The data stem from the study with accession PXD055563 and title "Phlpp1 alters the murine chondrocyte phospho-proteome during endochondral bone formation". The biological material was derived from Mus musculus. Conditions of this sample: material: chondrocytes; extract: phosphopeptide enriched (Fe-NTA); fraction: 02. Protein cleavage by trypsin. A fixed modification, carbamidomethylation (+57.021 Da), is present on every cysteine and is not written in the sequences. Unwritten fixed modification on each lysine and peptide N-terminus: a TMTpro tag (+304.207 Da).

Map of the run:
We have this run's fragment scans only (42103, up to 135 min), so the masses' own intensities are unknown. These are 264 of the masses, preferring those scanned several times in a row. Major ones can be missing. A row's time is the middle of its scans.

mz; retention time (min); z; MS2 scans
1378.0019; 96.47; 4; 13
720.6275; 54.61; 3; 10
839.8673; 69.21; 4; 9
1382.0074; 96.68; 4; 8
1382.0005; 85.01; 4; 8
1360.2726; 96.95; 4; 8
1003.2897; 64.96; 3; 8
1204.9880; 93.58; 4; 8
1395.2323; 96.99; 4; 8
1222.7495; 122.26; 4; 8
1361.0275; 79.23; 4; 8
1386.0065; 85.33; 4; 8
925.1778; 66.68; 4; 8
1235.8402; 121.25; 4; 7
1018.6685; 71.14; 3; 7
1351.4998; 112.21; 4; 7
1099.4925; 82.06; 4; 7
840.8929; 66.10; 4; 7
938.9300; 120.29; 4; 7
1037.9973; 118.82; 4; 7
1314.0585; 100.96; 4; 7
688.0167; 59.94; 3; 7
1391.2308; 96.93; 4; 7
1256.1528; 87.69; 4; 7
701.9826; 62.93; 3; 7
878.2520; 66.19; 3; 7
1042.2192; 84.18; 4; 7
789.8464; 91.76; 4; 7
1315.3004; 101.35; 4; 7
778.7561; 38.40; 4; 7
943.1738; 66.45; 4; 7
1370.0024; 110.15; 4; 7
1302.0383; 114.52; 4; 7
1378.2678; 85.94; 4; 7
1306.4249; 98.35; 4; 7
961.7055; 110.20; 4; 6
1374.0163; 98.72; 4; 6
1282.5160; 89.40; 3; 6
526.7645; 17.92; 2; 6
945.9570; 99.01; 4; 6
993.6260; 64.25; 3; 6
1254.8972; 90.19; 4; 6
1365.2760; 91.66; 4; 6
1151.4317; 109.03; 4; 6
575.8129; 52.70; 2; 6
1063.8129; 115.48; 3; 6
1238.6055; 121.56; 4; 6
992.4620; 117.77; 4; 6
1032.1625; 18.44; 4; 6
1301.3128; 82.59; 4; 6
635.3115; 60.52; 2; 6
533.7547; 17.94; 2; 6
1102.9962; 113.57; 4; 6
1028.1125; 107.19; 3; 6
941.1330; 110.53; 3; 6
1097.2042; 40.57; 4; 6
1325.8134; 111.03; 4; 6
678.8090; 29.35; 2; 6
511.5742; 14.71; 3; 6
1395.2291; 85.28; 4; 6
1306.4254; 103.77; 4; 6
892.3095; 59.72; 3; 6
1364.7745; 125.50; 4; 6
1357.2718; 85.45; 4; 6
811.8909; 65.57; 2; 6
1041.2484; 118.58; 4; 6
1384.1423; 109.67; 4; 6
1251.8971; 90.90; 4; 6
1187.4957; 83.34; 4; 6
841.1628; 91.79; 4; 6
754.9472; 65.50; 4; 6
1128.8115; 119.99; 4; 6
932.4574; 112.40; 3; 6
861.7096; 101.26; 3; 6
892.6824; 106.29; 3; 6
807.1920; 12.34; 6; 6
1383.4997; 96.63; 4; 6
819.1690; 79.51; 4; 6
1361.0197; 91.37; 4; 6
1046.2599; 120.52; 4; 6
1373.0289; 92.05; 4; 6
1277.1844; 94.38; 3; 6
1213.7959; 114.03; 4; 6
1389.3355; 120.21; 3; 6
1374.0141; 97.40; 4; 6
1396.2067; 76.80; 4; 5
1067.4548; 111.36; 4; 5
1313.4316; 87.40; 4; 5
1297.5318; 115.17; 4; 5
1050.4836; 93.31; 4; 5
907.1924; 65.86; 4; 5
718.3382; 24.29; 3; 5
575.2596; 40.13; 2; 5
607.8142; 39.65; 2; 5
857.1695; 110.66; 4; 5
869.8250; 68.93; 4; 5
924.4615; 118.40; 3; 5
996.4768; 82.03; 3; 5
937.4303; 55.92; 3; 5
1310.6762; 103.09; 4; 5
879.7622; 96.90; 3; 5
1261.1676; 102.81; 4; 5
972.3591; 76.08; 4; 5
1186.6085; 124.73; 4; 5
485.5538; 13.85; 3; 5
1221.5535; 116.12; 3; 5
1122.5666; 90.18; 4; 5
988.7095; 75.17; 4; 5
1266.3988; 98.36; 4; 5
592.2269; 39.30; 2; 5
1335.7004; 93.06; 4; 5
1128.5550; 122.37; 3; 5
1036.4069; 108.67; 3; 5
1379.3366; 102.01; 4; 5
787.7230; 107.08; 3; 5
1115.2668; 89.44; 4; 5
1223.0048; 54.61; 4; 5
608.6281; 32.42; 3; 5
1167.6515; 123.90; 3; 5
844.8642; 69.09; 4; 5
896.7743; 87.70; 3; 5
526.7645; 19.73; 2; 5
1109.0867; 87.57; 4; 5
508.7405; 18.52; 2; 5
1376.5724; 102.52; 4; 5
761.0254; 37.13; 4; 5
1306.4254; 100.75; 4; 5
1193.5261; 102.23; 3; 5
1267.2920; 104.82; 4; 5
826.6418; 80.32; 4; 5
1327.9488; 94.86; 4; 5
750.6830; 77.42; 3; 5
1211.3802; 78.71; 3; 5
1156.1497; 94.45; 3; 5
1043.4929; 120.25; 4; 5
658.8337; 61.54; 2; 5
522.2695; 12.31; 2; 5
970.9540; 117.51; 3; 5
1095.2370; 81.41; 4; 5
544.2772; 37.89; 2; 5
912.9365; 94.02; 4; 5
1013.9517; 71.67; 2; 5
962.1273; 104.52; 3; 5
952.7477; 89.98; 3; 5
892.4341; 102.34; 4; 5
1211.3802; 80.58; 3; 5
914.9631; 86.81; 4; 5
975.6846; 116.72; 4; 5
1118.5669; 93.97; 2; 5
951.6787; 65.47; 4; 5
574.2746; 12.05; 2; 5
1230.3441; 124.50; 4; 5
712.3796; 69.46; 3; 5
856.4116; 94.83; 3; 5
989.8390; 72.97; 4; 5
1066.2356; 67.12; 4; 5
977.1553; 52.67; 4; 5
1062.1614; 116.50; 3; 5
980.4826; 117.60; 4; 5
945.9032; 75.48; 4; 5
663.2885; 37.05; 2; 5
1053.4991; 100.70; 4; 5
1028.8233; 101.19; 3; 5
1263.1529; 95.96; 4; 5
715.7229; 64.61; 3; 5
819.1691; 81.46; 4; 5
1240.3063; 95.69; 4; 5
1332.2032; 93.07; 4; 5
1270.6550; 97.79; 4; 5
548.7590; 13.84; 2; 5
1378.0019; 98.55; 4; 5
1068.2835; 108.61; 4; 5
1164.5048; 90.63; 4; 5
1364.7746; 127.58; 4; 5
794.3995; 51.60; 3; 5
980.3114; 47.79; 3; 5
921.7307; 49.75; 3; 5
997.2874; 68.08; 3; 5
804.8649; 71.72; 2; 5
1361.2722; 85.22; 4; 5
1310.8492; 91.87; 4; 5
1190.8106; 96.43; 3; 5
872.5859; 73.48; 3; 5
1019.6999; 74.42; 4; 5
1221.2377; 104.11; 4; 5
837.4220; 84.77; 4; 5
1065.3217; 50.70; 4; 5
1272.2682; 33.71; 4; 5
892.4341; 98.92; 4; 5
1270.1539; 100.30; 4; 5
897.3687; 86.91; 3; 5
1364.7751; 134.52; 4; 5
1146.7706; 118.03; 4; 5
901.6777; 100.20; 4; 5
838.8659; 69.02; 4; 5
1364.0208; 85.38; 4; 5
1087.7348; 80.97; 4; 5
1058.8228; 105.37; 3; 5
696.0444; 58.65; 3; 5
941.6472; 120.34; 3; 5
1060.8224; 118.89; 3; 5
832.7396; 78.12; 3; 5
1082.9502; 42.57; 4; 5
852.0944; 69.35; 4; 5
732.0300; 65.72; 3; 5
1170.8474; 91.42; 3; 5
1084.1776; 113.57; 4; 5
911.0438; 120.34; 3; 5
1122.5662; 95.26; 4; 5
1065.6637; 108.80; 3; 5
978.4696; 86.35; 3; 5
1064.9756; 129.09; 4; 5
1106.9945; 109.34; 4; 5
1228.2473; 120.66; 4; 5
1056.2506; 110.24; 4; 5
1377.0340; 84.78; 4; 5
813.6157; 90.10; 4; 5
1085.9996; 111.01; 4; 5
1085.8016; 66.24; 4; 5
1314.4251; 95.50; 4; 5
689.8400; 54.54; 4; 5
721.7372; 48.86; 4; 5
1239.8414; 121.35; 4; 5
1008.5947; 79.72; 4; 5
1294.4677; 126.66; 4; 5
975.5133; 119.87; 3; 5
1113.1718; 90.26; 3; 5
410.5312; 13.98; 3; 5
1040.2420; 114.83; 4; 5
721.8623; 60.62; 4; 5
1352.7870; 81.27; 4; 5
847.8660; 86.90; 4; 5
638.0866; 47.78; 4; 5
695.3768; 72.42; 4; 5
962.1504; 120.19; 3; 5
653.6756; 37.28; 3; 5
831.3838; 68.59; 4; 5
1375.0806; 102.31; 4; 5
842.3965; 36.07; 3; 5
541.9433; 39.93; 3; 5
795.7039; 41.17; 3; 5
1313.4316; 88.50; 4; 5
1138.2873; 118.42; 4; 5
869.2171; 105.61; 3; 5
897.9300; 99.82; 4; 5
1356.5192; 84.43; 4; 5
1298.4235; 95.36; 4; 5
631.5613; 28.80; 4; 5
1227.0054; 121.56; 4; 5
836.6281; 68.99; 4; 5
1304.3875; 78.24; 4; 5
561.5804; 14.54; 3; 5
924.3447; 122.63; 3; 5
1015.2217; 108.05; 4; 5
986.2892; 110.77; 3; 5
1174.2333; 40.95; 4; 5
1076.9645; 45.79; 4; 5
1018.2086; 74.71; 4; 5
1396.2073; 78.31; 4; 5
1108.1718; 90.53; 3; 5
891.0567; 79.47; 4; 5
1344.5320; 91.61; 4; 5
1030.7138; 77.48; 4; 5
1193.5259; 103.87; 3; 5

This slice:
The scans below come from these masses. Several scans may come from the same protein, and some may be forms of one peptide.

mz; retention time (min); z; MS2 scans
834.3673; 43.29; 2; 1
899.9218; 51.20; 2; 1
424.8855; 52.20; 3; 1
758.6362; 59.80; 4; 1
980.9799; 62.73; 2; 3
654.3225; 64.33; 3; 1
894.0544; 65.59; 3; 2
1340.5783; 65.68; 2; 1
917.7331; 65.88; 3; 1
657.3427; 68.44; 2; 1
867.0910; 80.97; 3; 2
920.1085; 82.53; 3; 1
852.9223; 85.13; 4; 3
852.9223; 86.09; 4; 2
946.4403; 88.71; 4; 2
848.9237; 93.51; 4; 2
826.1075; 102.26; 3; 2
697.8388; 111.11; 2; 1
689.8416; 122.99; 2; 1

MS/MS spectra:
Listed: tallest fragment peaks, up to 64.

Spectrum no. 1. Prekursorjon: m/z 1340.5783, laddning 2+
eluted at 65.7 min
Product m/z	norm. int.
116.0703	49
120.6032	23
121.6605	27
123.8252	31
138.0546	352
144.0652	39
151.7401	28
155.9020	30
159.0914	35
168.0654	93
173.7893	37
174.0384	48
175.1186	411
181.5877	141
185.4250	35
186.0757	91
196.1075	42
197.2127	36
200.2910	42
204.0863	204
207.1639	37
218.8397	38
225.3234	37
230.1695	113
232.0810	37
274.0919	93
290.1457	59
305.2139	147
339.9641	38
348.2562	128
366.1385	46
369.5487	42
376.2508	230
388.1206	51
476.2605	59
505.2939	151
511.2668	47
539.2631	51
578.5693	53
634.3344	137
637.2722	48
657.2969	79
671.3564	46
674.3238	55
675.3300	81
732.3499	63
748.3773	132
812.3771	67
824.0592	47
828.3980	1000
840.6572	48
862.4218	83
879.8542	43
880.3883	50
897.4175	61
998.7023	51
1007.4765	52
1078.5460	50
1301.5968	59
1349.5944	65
Match: AEENNSGVESSGYGS(+79.97)PGPTWDR
Match confidence: 0.85
Runners-up: anything else, probability 0.15
Fragment ions: 175.12 y1, 290.15 y2, 674.32 y5, 828.40 y7, 376.25 b1, 505.29 b2, 634.33 b3, 748.38 b4, 862.42 b5, 657.30 y5-NH3, 897.42 y8-H3PO4, 348.26 a1, 539.26 internal PGPTW, 159.09 imm(W), 305.21 cleaved tag

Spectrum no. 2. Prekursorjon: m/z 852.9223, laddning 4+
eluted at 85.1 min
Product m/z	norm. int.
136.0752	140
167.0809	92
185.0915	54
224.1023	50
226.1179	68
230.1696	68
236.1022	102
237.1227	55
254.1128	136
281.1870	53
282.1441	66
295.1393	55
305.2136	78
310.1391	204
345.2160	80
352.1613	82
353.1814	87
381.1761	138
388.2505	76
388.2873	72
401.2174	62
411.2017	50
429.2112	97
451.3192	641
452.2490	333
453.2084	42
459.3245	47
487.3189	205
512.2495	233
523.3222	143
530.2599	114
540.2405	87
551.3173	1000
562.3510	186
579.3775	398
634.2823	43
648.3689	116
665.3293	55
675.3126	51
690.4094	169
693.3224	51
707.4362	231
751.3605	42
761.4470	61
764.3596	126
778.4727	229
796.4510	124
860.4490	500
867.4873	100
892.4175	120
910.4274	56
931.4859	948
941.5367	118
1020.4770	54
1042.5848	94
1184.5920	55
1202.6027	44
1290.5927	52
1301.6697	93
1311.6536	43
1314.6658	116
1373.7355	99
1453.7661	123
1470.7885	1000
Match: M(+15.99)VPPDAPSSVSTGS(+79.97)PQPPSFTYAQQK
Match confidence: 0.75
Runners-up: M(+15.99)VPPDAPSSVS(+79.97)TGSPQPPSFTYAQQK, probability 0.15; M(+15.99)VPPDAPSSVST(+79.97)GSPQPPSFTYAQQK, probability 0.10
Too few site-determining ions to place the modification firmly.
Fragment ions, assuming the first: 451.32 y1, 579.38 y2, 707.44 y3, 778.47 y4, 941.54 y5, 1042.58 y6, 1373.74 y9, 1470.79 y10, 452.25 b1, 551.32 b2, 648.37 b3, 860.45 b5, 931.49 b6, 1202.60 b9, 1301.67 b10, 562.35 y2-NH3, 690.41 y3-NH3, 761.45 y4-NH3, 1453.77 y10-NH3, 487.32 b2-CH4SO, 796.45 b5-CH4SO, 867.49 b6-CH4SO, 1184.59 b9-H2O, 523.32 a2, 167.08 internal PS-H2O, 185.09 internal PS, 226.12 internal PQ, 282.14 internal PPS, 310.14 internal PPD, 381.18 internal PPDA, 429.21 internal PPSF, 530.26 internal PPSFT, 693.32 internal PPSFTY, 136.08 imm(Y), 305.21 cleaved tag

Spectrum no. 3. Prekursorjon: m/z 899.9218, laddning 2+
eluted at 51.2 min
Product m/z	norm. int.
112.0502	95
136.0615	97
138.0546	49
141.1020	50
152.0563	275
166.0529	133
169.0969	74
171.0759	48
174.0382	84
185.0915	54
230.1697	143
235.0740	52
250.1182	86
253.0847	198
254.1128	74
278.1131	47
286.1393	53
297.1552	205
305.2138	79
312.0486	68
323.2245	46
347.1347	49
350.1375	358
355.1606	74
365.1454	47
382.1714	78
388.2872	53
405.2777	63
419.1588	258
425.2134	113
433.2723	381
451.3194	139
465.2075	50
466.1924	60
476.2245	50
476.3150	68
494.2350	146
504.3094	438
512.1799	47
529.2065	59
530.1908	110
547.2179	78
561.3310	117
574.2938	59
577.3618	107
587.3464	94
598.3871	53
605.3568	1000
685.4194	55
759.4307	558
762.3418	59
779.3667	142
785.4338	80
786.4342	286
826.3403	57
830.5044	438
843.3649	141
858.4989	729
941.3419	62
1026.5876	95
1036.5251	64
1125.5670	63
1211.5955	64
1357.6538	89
Match: QATPGVPAQQS(+79.97)PSM(+15.99)
Match confidence: 0.99
Runners-up: n/a
Fragment ions: 166.05 y1, 253.08 y2, 350.14 y3, 941.34 y8, 433.27 b1, 504.31 b2, 605.36 b3, 759.43 b5, 858.50 b6, 1026.59 b8, 235.07 y2-H2O, 286.14 y3-CH4SO, 419.16 y4-H3PO4, 547.22 y5-H3PO4, 843.36 y8-H3PO4, 587.35 b3-H2O, 405.28 a1, 476.32 a2, 577.36 a3, 830.50 a6, 141.10 internal PA-CO, 169.10 internal PA, 185.09 internal PS, 297.16 internal PAQ, 425.21 internal PAQQ, 305.21 cleaved tag

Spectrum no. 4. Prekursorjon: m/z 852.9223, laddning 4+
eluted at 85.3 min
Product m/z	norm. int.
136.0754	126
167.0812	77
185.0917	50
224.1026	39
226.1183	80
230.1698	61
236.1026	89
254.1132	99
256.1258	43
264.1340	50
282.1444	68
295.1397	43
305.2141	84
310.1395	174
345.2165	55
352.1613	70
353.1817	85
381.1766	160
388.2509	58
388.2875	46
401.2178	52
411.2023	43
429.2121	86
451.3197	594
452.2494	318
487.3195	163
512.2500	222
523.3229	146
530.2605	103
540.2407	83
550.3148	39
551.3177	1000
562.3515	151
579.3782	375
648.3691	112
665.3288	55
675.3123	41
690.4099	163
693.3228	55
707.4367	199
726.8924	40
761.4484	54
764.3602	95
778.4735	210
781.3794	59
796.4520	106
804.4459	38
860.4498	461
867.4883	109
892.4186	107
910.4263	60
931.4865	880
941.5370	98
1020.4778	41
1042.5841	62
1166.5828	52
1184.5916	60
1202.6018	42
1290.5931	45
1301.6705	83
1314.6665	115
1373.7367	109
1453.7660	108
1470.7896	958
Match: M(+15.99)VPPDAPSSVSTGS(+79.97)PQPPSFTYAQQK
Match confidence: 0.75
Runners-up: M(+15.99)VPPDAPSSVS(+79.97)TGSPQPPSFTYAQQK, probability 0.15; M(+15.99)VPPDAPSSVST(+79.97)GSPQPPSFTYAQQK, probability 0.10
Too few site-determining ions to place the modification firmly.
Fragment ions, assuming the first: 451.32 y1, 579.38 y2, 707.44 y3, 778.47 y4, 941.54 y5, 1042.58 y6, 1373.74 y9, 1470.79 y10, 452.25 b1, 551.32 b2, 648.37 b3, 860.45 b5, 931.49 b6, 1202.60 b9, 1301.67 b10, 562.35 y2-NH3, 690.41 y3-NH3, 761.45 y4-NH3, 1453.77 y10-NH3, 726.89 y10-H2O 2+, 487.32 b2-CH4SO, 796.45 b5-CH4SO, 867.49 b6-CH4SO, 1184.59 b9-H2O, 523.32 a2, 167.08 internal PS-H2O, 185.09 internal PS, 226.12 internal PQ, 264.13 internal PPS-H2O, 282.14 internal PPS, 310.14 internal PPD, 381.18 internal PPDA, 429.21 internal PPSF, 530.26 internal PPSFT, 693.32 internal PPSFTY, 136.08 imm(Y), 305.21 cleaved tag

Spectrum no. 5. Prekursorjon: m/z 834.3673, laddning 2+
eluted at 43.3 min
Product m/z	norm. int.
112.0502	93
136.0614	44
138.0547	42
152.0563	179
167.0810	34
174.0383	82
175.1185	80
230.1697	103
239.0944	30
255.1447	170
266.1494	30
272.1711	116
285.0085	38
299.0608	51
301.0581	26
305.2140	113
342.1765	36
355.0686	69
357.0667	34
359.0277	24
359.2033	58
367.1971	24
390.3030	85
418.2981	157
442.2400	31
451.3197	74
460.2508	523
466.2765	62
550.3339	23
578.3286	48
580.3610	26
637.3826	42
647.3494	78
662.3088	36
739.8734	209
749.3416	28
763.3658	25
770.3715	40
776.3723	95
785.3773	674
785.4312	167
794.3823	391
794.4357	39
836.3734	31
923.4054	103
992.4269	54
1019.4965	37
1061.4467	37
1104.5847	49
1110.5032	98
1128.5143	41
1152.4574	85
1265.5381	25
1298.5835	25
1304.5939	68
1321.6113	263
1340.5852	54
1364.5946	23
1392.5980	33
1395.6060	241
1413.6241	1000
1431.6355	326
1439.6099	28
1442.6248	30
Match: LCS(+79.97)SSSSDTSPR
Match confidence: 0.98
Runners-up: n/a
Fragment ions: 175.12 y1, 272.17 y2, 359.20 y3, 460.25 y4, 662.31 y6, 749.34 y7, 836.37 y8, 923.41 y9, 418.30 b1, 578.33 b2, 255.14 y2-NH3, 342.18 y3-NH3, 442.24 y4-H2O, 992.43 y10-H3PO4, 1152.46 y11-H3PO4, 647.35 b3-H3PO4, 1110.50 b8-H3PO4, 1298.58 b10-H3PO4, 390.30 a1, 550.33 a2, 785.38 prec-H3PO4 2+, 305.21 cleaved tag

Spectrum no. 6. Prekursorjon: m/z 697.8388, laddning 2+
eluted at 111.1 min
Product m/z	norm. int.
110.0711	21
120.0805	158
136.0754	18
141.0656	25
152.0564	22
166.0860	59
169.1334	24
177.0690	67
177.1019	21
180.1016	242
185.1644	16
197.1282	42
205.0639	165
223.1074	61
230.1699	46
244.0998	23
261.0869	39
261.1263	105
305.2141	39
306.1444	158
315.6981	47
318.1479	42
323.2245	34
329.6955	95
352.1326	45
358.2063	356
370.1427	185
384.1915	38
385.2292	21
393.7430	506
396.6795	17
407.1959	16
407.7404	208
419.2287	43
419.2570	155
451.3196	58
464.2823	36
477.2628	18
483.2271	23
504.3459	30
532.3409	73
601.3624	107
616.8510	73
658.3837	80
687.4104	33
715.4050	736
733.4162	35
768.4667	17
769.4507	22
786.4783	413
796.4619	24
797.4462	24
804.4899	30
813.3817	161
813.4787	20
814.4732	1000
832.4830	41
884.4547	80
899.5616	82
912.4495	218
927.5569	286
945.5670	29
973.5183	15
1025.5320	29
Match: NLS(+79.97)GGVLM(+15.99)GF
Match confidence: 0.99
Runners-up: n/a
Fragment ions: 166.09 y1, 223.11 y2, 370.14 y3, 483.23 y4, 419.26 b1, 532.34 b2, 813.38 b5, 912.45 b6, 1025.53 b7, 306.14 y3-CH4SO, 352.13 y3-H2O, 419.23 y4-CH4SO, 601.36 b3-H3PO4, 658.38 b4-H3PO4, 715.41 b5-H3PO4, 814.47 b6-H3PO4, 927.56 b7-H3PO4, 504.35 a2, 884.45 a6, 177.07 internal M(+15.99)G-CO, 205.06 internal M(+15.99)G, 261.13 internal LM(+15.99), 318.15 internal LM(+15.99)G, 120.08 imm(F), 305.21 cleaved tag

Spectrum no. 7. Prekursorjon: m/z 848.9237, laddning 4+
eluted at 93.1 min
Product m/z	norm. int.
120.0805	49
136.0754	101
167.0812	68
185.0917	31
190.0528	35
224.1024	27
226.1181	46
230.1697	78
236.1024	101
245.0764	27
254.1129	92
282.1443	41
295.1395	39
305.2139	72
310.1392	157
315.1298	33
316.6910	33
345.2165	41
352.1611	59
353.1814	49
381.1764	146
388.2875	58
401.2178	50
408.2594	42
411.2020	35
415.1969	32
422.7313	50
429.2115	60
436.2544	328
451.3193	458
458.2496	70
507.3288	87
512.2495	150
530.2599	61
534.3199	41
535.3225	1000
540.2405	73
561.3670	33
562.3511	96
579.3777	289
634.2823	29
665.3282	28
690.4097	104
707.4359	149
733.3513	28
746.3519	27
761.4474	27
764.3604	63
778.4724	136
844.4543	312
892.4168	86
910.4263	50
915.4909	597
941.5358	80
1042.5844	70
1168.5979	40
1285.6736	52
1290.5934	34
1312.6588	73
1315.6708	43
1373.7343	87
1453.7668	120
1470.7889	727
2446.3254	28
Match: MVPPDAPSSVSTGS(+79.97)PQPPSFTYAQQK
Match confidence: 0.70
Runners-up: MVPPDAPSSVS(+79.97)TGSPQPPSFTYAQQK, probability 0.15; MVPPDAPSSVST(+79.97)GSPQPPSFTYAQQK, probability 0.10
Too few site-determining ions to place the modification firmly.
Fragment ions, assuming the first: 451.32 y1, 579.38 y2, 707.44 y3, 778.47 y4, 941.54 y5, 1042.58 y6, 1373.73 y9, 1470.79 y10, 436.25 b1, 535.32 b2, 844.45 b5, 915.49 b6, 1285.67 b10, 561.37 y2-H2O, 562.35 y2-NH3, 690.41 y3-NH3, 761.45 y4-NH3, 1453.77 y10-NH3, 1168.60 b9-H2O, 408.26 a1, 507.33 a2, 167.08 internal PS-H2O, 185.09 internal PS, 226.12 internal PQ, 282.14 internal PPS, 310.14 internal PPD, 381.18 internal PPDA, 429.21 internal PPSF, 530.26 internal PPSFT, 120.08 imm(F), 136.08 imm(Y), 305.21 cleaved tag

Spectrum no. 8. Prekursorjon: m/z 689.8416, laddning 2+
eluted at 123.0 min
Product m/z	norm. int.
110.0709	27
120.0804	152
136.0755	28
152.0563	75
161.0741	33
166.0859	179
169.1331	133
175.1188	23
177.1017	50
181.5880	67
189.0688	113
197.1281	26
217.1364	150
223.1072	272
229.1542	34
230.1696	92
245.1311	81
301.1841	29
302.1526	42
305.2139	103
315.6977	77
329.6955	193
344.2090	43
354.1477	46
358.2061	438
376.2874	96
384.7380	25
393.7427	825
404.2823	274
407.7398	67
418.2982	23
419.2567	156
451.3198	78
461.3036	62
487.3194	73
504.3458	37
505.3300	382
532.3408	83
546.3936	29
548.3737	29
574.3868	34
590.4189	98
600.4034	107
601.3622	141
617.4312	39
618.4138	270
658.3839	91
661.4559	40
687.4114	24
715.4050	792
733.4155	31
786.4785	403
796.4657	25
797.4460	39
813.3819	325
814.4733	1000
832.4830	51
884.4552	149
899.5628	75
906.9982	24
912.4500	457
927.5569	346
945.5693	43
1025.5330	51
Against scan 6, this peptide measures about 15.99 Da lighter. Shared peaks include scan 6's b1, b2, b5, b6, b7, y1 and y2. Shifted by that mass: that scan's y3 to 354.15.
Match: NLS(+79.97)GGVLMGF
Match confidence: 0.99
Runners-up: n/a
Fragment ions: 166.09 y1, 223.11 y2, 354.15 y3, 419.26 b1, 532.34 b2, 813.38 b5, 912.45 b6, 1025.53 b7, 601.36 b3-H3PO4, 658.38 b4-H3PO4, 715.41 b5-H3PO4, 814.47 b6-H3PO4, 927.56 b7-H3PO4, 504.35 a2, 884.46 a6, 161.07 internal MG-CO, 189.07 internal MG, 217.14 internal LM-CO, 245.13 internal LM, 302.15 internal LMG, 120.08 imm(F), 305.21 cleaved tag

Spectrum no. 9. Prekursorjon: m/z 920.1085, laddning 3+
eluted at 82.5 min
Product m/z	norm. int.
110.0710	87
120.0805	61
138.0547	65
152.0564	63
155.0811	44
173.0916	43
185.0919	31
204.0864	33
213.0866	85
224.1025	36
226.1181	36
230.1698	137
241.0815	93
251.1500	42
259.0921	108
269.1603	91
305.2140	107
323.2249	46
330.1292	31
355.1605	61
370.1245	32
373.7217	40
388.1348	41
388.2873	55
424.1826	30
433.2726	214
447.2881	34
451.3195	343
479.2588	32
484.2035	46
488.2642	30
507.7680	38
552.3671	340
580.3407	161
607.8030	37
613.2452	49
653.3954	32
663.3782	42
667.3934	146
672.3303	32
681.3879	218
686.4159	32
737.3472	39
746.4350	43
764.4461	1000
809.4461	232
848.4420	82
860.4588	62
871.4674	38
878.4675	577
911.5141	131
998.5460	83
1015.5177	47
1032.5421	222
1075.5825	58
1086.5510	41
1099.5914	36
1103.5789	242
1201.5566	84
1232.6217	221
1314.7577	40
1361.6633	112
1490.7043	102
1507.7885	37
Match: QFTQS(+79.97)PGAEEEATSFPDTK
Match confidence: 0.99
Runners-up: n/a
Fragment ions: 451.32 y1, 552.37 y2, 667.39 y3, 764.45 y4, 911.51 y5, 998.55 y6, 1099.59 y7, 433.27 b1, 580.34 b2, 681.39 b3, 809.45 b4, 1201.56 b8, 746.44 y4-H2O, 373.72 y4-H2O 2+, 663.38 b3-H2O, 878.47 b5-H3PO4, 1032.54 b7-H3PO4, 1103.58 b8-H3PO4, 1232.62 b9-H3PO4, 1361.66 b10-H3PO4, 1490.70 b11-H3PO4, 653.40 a3, 155.08 internal PG, 173.09 internal AT, 185.09 internal PD-CO, 213.09 internal PD, 226.12 internal PGA, 241.08 internal EE-H2O, 259.09 internal EE, 330.13 internal AEE, 355.16 internal PGAE, 370.12 internal EEE-H2O, 388.13 internal EEE, 484.20 internal PGAEE, 613.25 internal PGAEEE, 120.08 imm(F), 305.21 cleaved tag

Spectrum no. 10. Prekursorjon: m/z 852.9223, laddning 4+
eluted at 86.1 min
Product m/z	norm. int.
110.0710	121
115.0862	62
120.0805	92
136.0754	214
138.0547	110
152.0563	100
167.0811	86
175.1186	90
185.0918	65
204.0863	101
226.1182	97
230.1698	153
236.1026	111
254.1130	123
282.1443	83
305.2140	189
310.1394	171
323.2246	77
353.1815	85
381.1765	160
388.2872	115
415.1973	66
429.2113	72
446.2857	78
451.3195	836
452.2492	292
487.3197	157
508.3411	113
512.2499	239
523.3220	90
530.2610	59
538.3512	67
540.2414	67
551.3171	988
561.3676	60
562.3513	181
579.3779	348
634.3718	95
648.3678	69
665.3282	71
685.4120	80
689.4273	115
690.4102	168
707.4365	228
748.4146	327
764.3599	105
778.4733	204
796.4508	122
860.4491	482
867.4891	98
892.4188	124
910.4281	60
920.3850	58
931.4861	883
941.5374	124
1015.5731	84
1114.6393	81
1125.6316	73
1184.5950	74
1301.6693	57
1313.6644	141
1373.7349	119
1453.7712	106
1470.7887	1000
Match: M(+15.99)VPPDAPSSVSTGS(+79.97)PQPPSFTYAQQK
Match confidence: 0.70
Runners-up: M(+15.99)VPPDAPSSVS(+79.97)TGSPQPPSFTYAQQK, probability 0.15; M(+15.99)VPPDAPSSVST(+79.97)GSPQPPSFTYAQQK, probability 0.05
Too few site-determining ions to place the modification firmly.
Fragment ions, assuming the first: 451.32 y1, 579.38 y2, 707.44 y3, 778.47 y4, 941.54 y5, 1373.73 y9, 1470.79 y10, 452.25 b1, 551.32 b2, 648.37 b3, 860.45 b5, 931.49 b6, 1301.67 b10, 561.37 y2-H2O, 562.35 y2-NH3, 689.43 y3-H2O, 690.41 y3-NH3, 1453.77 y10-NH3, 487.32 b2-CH4SO, 796.45 b5-CH4SO, 867.49 b6-CH4SO, 1184.60 b9-H2O, 523.32 a2, 167.08 internal PS-H2O, 185.09 internal PS, 226.12 internal PQ, 282.14 internal PPS, 310.14 internal PPD, 381.18 internal PPDA, 429.21 internal PPSF, 530.26 internal PPSFT, 120.08 imm(F), 136.08 imm(Y), 305.21 cleaved tag

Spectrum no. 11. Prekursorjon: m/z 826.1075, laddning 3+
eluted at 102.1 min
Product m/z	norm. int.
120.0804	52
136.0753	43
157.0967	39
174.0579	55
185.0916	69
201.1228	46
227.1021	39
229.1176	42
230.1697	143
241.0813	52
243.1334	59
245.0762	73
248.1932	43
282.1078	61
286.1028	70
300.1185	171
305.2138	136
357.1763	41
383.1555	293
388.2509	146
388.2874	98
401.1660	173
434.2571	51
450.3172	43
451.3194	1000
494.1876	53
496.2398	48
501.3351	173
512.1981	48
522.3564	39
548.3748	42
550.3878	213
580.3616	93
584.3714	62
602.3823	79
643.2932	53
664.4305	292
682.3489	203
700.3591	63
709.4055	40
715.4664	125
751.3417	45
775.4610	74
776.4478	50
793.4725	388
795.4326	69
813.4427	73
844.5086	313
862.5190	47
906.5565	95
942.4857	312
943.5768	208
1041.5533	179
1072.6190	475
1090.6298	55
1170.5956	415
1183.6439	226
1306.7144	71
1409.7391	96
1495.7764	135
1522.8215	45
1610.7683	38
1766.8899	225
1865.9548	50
Match: T(+79.97)ITLEVEPSDTIENVK
Match confidence: 0.99
Runners-up: n/a
Fragment ions: 451.32 y1, 550.39 y2, 664.43 y3, 793.47 y4, 906.56 y5, 1306.71 y9, 700.36 b3, 813.44 b4, 942.49 b5, 1041.55 b6, 1170.60 b7, 775.46 y4-H2O, 776.45 y4-NH3, 501.34 b2-H3PO4, 602.38 b3-H3PO4, 682.35 b3-H2O, 715.47 b4-H3PO4, 795.43 b4-H2O, 844.51 b5-H3PO4, 943.58 b6-H3PO4, 1072.62 b7-H3PO4, 157.10 internal PS-CO, 185.09 internal PS, 201.12 internal EV-CO, 227.10 internal EP, 229.12 internal EV, 243.13 internal LE, 282.11 internal PSD-H2O, 300.12 internal PSD, 357.18 internal IEN, 401.17 internal PSDT, 643.29 internal PSDTIE, 305.21 cleaved tag

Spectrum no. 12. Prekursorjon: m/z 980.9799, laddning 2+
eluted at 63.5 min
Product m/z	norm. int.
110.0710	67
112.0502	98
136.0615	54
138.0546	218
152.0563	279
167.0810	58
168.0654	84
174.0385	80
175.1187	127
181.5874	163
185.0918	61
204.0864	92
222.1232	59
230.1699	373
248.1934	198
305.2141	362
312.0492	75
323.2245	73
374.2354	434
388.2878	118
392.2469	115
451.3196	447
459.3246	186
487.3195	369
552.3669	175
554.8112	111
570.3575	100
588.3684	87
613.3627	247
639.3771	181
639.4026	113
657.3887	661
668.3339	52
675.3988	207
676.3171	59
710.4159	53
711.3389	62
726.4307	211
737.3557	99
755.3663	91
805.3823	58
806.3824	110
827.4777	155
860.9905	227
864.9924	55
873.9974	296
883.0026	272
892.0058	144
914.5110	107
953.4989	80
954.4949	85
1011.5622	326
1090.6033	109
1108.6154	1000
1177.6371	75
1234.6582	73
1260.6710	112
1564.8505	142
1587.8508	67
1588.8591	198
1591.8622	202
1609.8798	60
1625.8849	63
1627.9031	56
Match: S(+79.97)ITS(+79.97)PPSTSSTK
Match confidence: 0.98
Runners-up: n/a
Fragment ions: 451.32 y1, 552.37 y2, 639.40 y3, 726.43 y4, 827.48 y5, 914.51 y6, 1011.56 y7, 1108.62 y8, 554.81 y8 2+, 1090.60 y8-H2O, 1177.64 y9-H3PO4, 487.32 b2-H3PO4, 588.37 b3-H3PO4, 668.33 b3-H2O, 755.37 b4-H3PO4, 305.21 cleaved tag

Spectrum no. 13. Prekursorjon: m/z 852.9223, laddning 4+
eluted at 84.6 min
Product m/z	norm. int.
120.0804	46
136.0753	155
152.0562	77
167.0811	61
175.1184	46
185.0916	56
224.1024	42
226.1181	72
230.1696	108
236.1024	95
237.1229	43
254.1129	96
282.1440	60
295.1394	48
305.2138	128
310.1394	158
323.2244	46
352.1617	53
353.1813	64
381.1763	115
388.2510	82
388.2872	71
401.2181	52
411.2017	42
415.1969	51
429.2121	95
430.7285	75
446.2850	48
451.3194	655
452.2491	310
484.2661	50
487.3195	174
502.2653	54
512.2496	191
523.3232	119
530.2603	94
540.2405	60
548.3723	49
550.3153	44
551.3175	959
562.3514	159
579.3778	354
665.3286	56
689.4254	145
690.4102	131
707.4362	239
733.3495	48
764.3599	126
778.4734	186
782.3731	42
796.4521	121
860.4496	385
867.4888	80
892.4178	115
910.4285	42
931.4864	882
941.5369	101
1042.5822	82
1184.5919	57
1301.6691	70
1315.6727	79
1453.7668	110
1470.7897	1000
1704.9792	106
Match: M(+15.99)VPPDAPSSVSTGS(+79.97)PQPPSFTYAQQK
Match confidence: 0.60
Runners-up: M(+15.99)VPPDAPSSVS(+79.97)TGSPQPPSFTYAQQK, probability 0.15; M(+15.99)VPPDAPSSVST(+79.97)GSPQPPSFTYAQQK, probability 0.05; anything else, probability 0.20
Too few site-determining ions to place the modification firmly.
Fragment ions, assuming the first: 451.32 y1, 579.38 y2, 707.44 y3, 778.47 y4, 941.54 y5, 1042.58 y6, 1470.79 y10, 452.25 b1, 551.32 b2, 860.45 b5, 931.49 b6, 1301.67 b10, 562.35 y2-NH3, 689.43 y3-H2O, 690.41 y3-NH3, 1453.77 y10-NH3, 487.32 b2-CH4SO, 796.45 b5-CH4SO, 867.49 b6-CH4SO, 1184.59 b9-H2O, 523.32 a2, 167.08 internal PS-H2O, 185.09 internal PS, 226.12 internal PQ, 282.14 internal PPS, 310.14 internal PPD, 381.18 internal PPDA, 429.21 internal PPSF, 530.26 internal PPSFT, 120.08 imm(F), 136.08 imm(Y), 305.21 cleaved tag

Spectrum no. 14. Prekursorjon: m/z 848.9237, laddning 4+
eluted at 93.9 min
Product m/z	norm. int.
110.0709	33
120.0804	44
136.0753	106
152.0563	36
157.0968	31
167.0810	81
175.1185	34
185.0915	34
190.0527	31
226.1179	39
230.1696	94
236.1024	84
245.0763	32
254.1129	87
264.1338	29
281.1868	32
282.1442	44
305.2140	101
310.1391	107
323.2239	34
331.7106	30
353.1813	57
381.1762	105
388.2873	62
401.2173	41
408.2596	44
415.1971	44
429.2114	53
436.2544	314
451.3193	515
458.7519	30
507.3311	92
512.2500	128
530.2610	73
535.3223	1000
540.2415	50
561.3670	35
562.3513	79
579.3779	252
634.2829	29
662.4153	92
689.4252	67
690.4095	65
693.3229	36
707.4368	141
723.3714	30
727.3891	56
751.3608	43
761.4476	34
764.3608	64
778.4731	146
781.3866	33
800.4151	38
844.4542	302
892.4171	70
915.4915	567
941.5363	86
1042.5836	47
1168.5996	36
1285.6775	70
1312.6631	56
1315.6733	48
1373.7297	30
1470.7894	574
Match: MVPPDAPSSVSTGS(+79.97)PQPPSFTYAQQK
Match confidence: 0.70
Runners-up: MVPPDAPSSVS(+79.97)TGSPQPPSFTYAQQK, probability 0.15; MVPPDAPSSVST(+79.97)GSPQPPSFTYAQQK, probability 0.10
Too few site-determining ions to place the modification firmly.
Fragment ions, assuming the first: 451.32 y1, 579.38 y2, 707.44 y3, 778.47 y4, 941.54 y5, 1042.58 y6, 1373.73 y9, 1470.79 y10, 436.25 b1, 535.32 b2, 844.45 b5, 915.49 b6, 1285.68 b10, 561.37 y2-H2O, 562.35 y2-NH3, 689.43 y3-H2O, 690.41 y3-NH3, 761.45 y4-NH3, 727.39 y10-NH3 2+, 1168.60 b9-H2O, 408.26 a1, 507.33 a2, 157.10 internal PS-CO, 167.08 internal PS-H2O, 185.09 internal PS, 226.12 internal PQ, 264.13 internal PPS-H2O, 282.14 internal PPS, 310.14 internal PPD, 381.18 internal PPDA, 429.21 internal PPSF, 530.26 internal PPSFT, 693.32 internal PPSFTY, 120.08 imm(F), 136.08 imm(Y), 305.21 cleaved tag

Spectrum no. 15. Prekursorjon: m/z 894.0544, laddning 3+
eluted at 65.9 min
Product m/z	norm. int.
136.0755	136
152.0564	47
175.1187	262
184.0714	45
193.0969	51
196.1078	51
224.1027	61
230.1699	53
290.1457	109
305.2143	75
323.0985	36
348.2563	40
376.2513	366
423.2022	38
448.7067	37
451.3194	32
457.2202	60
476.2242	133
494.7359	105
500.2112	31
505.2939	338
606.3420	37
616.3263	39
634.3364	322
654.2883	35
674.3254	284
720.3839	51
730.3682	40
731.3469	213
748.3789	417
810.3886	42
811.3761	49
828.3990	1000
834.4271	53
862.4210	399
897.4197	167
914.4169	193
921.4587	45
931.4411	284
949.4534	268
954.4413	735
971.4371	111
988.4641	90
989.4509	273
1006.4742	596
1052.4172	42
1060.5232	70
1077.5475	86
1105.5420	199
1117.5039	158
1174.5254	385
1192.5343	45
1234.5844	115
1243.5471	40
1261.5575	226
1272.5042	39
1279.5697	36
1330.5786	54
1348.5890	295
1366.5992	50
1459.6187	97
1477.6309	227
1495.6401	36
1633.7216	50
The same neutral mass as scan 1, at another charge and at about the same time. Recurring here: that scan's b2, b3, b4, b5, y1, y2, y5 and y7.
Match: AEENNSGVESSGYGS(+79.97)PGPTWDR
Match confidence: 0.99
Runners-up: n/a
Fragment ions: 175.12 y1, 290.15 y2, 476.22 y3, 674.33 y5, 731.35 y6, 828.40 y7, 1052.42 y9, 1272.50 y11, 376.25 b1, 505.29 b2, 634.34 b3, 748.38 b4, 862.42 b5, 949.45 b6, 1006.47 b7, 1105.54 b8, 1234.58 b9, 810.39 y7-H2O, 811.38 y7-NH3, 897.42 y8-H3PO4, 954.44 y9-H3PO4, 1117.50 y10-H3PO4, 1174.53 y11-H3PO4, 1261.56 y12-H3PO4, 1348.59 y13-H3PO4, 1477.63 y14-H3PO4, 1633.72 y16-H3PO4, 616.33 b3-H2O, 730.37 b4-H2O, 931.44 b6-H2O, 988.46 b7-H2O, 989.45 b7-NH3, 348.26 a1, 606.34 a3, 720.38 a4, 834.43 a5, 921.46 a6, 1077.55 a8, 500.21 internal PTWD, 654.29 internal PGPTWD, 136.08 imm(Y), 305.21 cleaved tag

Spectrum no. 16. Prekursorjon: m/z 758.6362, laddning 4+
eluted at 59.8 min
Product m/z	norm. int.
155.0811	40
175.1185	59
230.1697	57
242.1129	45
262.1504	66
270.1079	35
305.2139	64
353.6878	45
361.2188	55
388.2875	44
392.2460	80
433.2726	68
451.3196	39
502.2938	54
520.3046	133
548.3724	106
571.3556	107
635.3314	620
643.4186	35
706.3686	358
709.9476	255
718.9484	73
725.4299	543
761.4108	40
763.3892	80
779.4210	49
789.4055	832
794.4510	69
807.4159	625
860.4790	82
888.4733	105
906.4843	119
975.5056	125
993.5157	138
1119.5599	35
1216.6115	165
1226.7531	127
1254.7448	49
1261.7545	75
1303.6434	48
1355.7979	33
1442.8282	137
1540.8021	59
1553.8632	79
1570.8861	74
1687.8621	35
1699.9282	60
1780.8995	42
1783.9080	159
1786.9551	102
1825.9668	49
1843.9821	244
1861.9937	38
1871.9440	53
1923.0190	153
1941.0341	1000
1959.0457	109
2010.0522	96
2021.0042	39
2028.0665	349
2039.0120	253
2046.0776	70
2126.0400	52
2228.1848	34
Match: SQDATVSPGSEQSEKS(+79.97)PGPIVSR
Match confidence: 0.99
Runners-up: n/a
Fragment ions: 175.12 y1, 262.15 y2, 361.22 y3, 571.36 y5, 725.43 y7, 1540.80 y11, 2039.01 y16, 2126.04 y17, 392.25 b1, 520.30 b2, 635.33 b3, 706.37 b4, 807.42 b5, 906.48 b6, 993.52 b7, 794.45 y8-H3PO4, 1226.75 y9-H3PO4, 1355.80 y10-H3PO4, 1442.83 y11-H3PO4, 1570.89 y12-H3PO4, 1699.93 y13-H3PO4, 1786.96 y14-H3PO4, 1843.98 y15-H3PO4, 1941.03 y16-H3PO4, 2021.00 y16-H2O, 2028.07 y17-H3PO4, 2228.18 y19-H3PO4, 502.29 b2-H2O, 789.41 b5-H2O, 888.47 b6-H2O, 975.51 b7-H2O, 1216.61 b10-H2O, 779.42 a5, 155.08 internal PG, 242.11 internal SPG, 305.21 cleaved tag

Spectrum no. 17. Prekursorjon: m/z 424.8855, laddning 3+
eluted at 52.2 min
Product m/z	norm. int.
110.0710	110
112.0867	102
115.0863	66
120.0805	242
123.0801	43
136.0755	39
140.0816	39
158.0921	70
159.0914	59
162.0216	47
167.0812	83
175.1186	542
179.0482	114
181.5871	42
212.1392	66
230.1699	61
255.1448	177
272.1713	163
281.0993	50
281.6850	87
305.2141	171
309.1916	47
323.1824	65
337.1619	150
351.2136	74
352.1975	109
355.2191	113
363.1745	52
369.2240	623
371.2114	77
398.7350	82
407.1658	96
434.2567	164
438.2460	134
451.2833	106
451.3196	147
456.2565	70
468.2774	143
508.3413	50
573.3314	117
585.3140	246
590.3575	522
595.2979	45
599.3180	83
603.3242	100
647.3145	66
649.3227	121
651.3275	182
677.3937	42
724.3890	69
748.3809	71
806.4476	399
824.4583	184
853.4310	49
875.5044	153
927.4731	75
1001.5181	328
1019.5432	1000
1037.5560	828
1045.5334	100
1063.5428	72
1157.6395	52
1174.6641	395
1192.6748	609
Match: ERFS(+79.97)PPR
Match confidence: 0.99
Runners-up: n/a
Fragment ions: 175.12 y1, 272.17 y2, 369.22 y3, 434.26 b1, 590.36 b2, 158.09 y1-NH3, 255.14 y2-NH3, 351.21 y3-H2O, 352.20 y3-NH3, 438.25 y4-H3PO4, 585.31 y5-H3PO4, 371.21 y6-H3PO4 2+, 573.33 b2-NH3, 806.45 b4-H3PO4, 112.09 imm(R-NH3), 120.08 imm(F), 305.21 cleaved tag

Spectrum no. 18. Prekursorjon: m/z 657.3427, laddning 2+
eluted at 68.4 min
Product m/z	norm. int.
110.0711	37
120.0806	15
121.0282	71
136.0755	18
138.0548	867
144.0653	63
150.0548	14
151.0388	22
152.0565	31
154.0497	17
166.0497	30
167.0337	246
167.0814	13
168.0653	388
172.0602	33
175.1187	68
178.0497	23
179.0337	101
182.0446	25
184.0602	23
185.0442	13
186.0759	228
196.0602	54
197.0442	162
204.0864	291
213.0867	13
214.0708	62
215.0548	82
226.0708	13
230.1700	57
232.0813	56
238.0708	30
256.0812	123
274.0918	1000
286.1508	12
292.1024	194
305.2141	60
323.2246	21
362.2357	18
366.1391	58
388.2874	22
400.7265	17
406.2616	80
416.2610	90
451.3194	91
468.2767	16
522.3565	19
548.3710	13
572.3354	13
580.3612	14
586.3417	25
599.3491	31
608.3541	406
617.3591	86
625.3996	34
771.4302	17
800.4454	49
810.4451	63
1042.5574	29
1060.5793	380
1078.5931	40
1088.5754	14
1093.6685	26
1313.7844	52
Match: TPS(+79.97)IDLQR
Match confidence: 0.90
Runners-up: n/a
Fragment ions: 175.12 y1, 416.26 y3, 406.26 b1, 286.15 y2-NH3, 810.45 y7-H3PO4, 572.34 b3-H3PO4, 800.45 b5-H3PO4, 608.35 prec-H3PO4 2+, 305.21 cleaved tag

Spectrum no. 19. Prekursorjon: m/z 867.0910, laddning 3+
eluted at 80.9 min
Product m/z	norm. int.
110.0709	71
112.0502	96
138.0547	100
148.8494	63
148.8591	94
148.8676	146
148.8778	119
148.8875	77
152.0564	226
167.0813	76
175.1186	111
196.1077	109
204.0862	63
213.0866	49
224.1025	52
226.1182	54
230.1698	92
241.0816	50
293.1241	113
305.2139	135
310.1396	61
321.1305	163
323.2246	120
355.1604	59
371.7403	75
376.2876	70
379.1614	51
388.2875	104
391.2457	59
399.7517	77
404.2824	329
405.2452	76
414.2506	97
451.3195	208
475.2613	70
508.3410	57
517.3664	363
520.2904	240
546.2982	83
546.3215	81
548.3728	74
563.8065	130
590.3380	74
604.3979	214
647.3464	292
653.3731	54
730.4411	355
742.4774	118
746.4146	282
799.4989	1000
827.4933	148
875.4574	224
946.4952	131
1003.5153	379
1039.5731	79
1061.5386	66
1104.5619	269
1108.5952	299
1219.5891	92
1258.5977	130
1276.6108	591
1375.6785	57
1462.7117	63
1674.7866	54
Match: VISGS(+79.97)PPDSVGDTGAEVTANVSR
Match confidence: 0.99
Runners-up: n/a
Fragment ions: 175.12 y1, 475.26 y4, 546.30 y5, 647.35 y6, 746.41 y7, 875.46 y8, 946.50 y9, 1003.52 y10, 1104.56 y11, 1219.59 y12, 1276.61 y13, 1375.68 y14, 1462.71 y15, 1674.79 y17, 404.28 b1, 517.37 b2, 604.40 b3, 1258.60 y13-H2O, 730.44 b5-H3PO4, 827.49 b6-H3PO4, 1039.57 b8-H3PO4, 376.29 a1, 213.09 internal PD, 310.14 internal PPD, 305.21 cleaved tag

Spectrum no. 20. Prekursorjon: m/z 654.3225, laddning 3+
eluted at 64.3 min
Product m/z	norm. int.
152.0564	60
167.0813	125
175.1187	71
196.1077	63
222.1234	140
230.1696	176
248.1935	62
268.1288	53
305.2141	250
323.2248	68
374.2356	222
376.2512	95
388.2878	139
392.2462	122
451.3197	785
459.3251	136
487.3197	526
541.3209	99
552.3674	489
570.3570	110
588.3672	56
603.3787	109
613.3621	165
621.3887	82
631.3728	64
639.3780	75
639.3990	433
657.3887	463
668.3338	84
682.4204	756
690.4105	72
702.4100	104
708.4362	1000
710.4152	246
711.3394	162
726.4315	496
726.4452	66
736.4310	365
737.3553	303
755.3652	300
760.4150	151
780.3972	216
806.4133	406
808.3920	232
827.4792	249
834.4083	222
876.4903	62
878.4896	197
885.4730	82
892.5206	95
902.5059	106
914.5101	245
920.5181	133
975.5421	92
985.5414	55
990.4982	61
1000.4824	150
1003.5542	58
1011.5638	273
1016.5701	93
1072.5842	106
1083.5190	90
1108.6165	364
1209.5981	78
Same neutral mass as scan 12, at another charge. Recurring here: scan 12's y1, y2, y3, y4, y5, y6, y7 and y8.
Match: S(+79.97)ITS(+79.97)PPSTSSTK
Match confidence: 0.80
Runners-up: SIT(+79.97)S(+79.97)PPSTSSTK, probability 0.15
Too few site-determining ions to place the modification firmly.
Fragment ions, assuming the first: 451.32 y1, 552.37 y2, 639.40 y3, 726.43 y4, 827.48 y5, 914.51 y6, 1011.56 y7, 1108.62 y8, 621.39 y3-H2O, 487.32 b2-H3PO4, 588.37 b3-H3PO4, 668.33 b3-H2O, 755.37 b4-H3PO4, 305.21 cleaved tag

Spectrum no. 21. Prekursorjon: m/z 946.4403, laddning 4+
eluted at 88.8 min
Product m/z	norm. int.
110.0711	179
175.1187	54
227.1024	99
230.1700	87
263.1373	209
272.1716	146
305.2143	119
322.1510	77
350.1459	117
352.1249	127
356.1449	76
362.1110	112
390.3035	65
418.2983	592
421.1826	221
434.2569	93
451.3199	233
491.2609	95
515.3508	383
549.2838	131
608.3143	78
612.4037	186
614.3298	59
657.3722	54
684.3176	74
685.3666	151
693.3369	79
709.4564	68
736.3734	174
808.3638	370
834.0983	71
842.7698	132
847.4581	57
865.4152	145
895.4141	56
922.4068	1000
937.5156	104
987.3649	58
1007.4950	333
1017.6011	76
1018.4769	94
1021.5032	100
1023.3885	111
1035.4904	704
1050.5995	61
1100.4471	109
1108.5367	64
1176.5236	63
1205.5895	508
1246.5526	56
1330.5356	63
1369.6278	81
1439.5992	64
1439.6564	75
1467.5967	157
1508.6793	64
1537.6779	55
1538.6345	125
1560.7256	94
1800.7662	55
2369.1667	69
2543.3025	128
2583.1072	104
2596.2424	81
Match: LPPPPPQAPPEEENES(+79.97)EPEEPSGVEGAAFQSR
Match confidence: 0.90
Runners-up: n/a
Fragment ions: 175.12 y1, 608.31 y5, 736.37 y7, 865.42 y8, 1021.50 y10, 1108.54 y11, 1205.59 y12, 1560.73 y15, 418.30 b1, 515.35 b2, 612.40 b3, 709.46 b4, 2583.11 y24-H3PO4, 390.30 a1, 356.14 internal PEE, 491.26 internal PPPQA, 614.33 internal PPPPPQ, 305.21 cleaved tag

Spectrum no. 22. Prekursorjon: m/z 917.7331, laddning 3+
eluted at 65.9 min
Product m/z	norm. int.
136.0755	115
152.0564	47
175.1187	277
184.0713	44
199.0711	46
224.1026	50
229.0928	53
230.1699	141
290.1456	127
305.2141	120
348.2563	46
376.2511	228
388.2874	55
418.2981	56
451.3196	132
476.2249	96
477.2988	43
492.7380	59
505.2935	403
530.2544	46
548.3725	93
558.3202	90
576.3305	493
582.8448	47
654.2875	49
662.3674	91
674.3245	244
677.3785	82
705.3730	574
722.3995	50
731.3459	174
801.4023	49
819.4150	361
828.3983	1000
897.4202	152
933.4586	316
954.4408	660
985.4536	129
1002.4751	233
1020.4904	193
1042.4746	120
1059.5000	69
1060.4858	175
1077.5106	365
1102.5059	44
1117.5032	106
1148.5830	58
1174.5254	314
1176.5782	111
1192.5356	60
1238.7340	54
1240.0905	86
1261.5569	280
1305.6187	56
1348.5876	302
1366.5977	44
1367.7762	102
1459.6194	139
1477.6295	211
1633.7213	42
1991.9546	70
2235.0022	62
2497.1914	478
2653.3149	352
Match: AEAENNSGVESSGYGS(+79.97)PGPTWDR
Match confidence: 0.99
Runners-up: n/a
Fragment ions: 175.12 y1, 290.15 y2, 476.22 y3, 674.32 y5, 731.35 y6, 828.40 y7, 376.25 b1, 505.29 b2, 576.33 b3, 705.37 b4, 819.42 b5, 933.46 b6, 1020.49 b7, 1077.51 b8, 1176.58 b9, 1305.62 b10, 897.42 y8-H3PO4, 954.44 y9-H3PO4, 1117.50 y10-H3PO4, 1174.53 y11-H3PO4, 1261.56 y12-H3PO4, 1348.59 y13-H3PO4, 1477.63 y14-H3PO4, 1633.72 y16-H3PO4, 558.32 b3-H2O, 801.40 b5-H2O, 1002.48 b7-H2O, 1059.50 b8-H2O, 1060.49 b8-NH3, 348.26 a1, 477.30 a2, 677.38 a4, 1148.58 a9, 229.09 internal NN, 654.29 internal PGPTWD, 136.08 imm(Y), 305.21 cleaved tag

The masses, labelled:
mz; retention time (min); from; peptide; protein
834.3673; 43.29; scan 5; LCS(+79.97)SSSSDTSPR; Zc3hc1
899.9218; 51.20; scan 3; QATPGVPAQQS(+79.97)PSM(+15.99); Kdm1a
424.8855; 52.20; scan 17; ERFS(+79.97)PPR; Srrt
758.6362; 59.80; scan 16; SQDATVSPGSEQSEKS(+79.97)PGPIVSR; Zc3hc1
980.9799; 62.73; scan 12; S(+79.97)ITS(+79.97)PPSTSSTK; Nfix
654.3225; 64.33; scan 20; S(+79.97)ITS(+79.97)PPSTSSTK (site uncertain); Nfix
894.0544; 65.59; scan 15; AEENNSGVESSGYGS(+79.97)PGPTWDR; Dhx9
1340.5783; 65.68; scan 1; AEENNSGVESSGYGS(+79.97)PGPTWDR; Dhx9
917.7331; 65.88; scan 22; AEAENNSGVESSGYGS(+79.97)PGPTWDR; a variant or close relative of Dhx9
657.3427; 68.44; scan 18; TPS(+79.97)IDLQR; Dennd4a
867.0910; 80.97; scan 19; VISGS(+79.97)PPDSVGDTGAEVTANVSR; Synm
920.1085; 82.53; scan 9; QFTQS(+79.97)PGAEEEATSFPDTK; Synm
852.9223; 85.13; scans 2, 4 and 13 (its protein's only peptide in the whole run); M(+15.99)VPPDAPSSVSTGS(+79.97)PQPPSFTYAQQK (site uncertain); Zyx (rests on one peptide)
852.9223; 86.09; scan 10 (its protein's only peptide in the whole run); M(+15.99)VPPDAPSSVSTGS(+79.97)PQPPSFTYAQQK (site uncertain); Zyx (rests on one peptide)
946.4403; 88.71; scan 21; LPPPPPQAPPEEENES(+79.97)EPEEPSGVEGAAFQSR; Kdm1a
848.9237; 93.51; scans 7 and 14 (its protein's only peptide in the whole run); MVPPDAPSSVSTGS(+79.97)PQPPSFTYAQQK (site uncertain); Zyx (rests on one peptide)
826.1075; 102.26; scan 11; T(+79.97)ITLEVEPSDTIENVK; Rps27a (or a close relative)
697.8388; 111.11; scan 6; NLS(+79.97)GGVLM(+15.99)GF; Dennd4a
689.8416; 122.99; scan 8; NLS(+79.97)GGVLMGF; Dennd4a

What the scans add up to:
- Scans 1, 15 and 22: 2 peptides of ATP-dependent RNA helicase A (Dhx9, O70133) or of its close relatives.
- Scans 3 and 21: 2 peptides of Lysine-specific histone demethylase 1A (Kdm1a, Q6ZQ88). These scans cover residues 152-183 and 840-853 of its 853 residues.
- Scans 5 and 16: 2 peptides of Zinc finger C3HC-type protein 1 (Zc3hc1, Q80YV2). These scans cover residues 328-350 and 404-415 of its 501 residues.
- Scans 6, 8 and 18: 2 peptides of DENN domain containing 4A (Dennd4a, E9Q8V6). These scans cover residues 1034-1043 and 1223-1230 of its 1869 residues.
- Scans 9 and 19: 2 peptides of Synemin (Synm, Q70IV5). These scans cover residues 651-669 and 1367-1389 of its 1561 residues.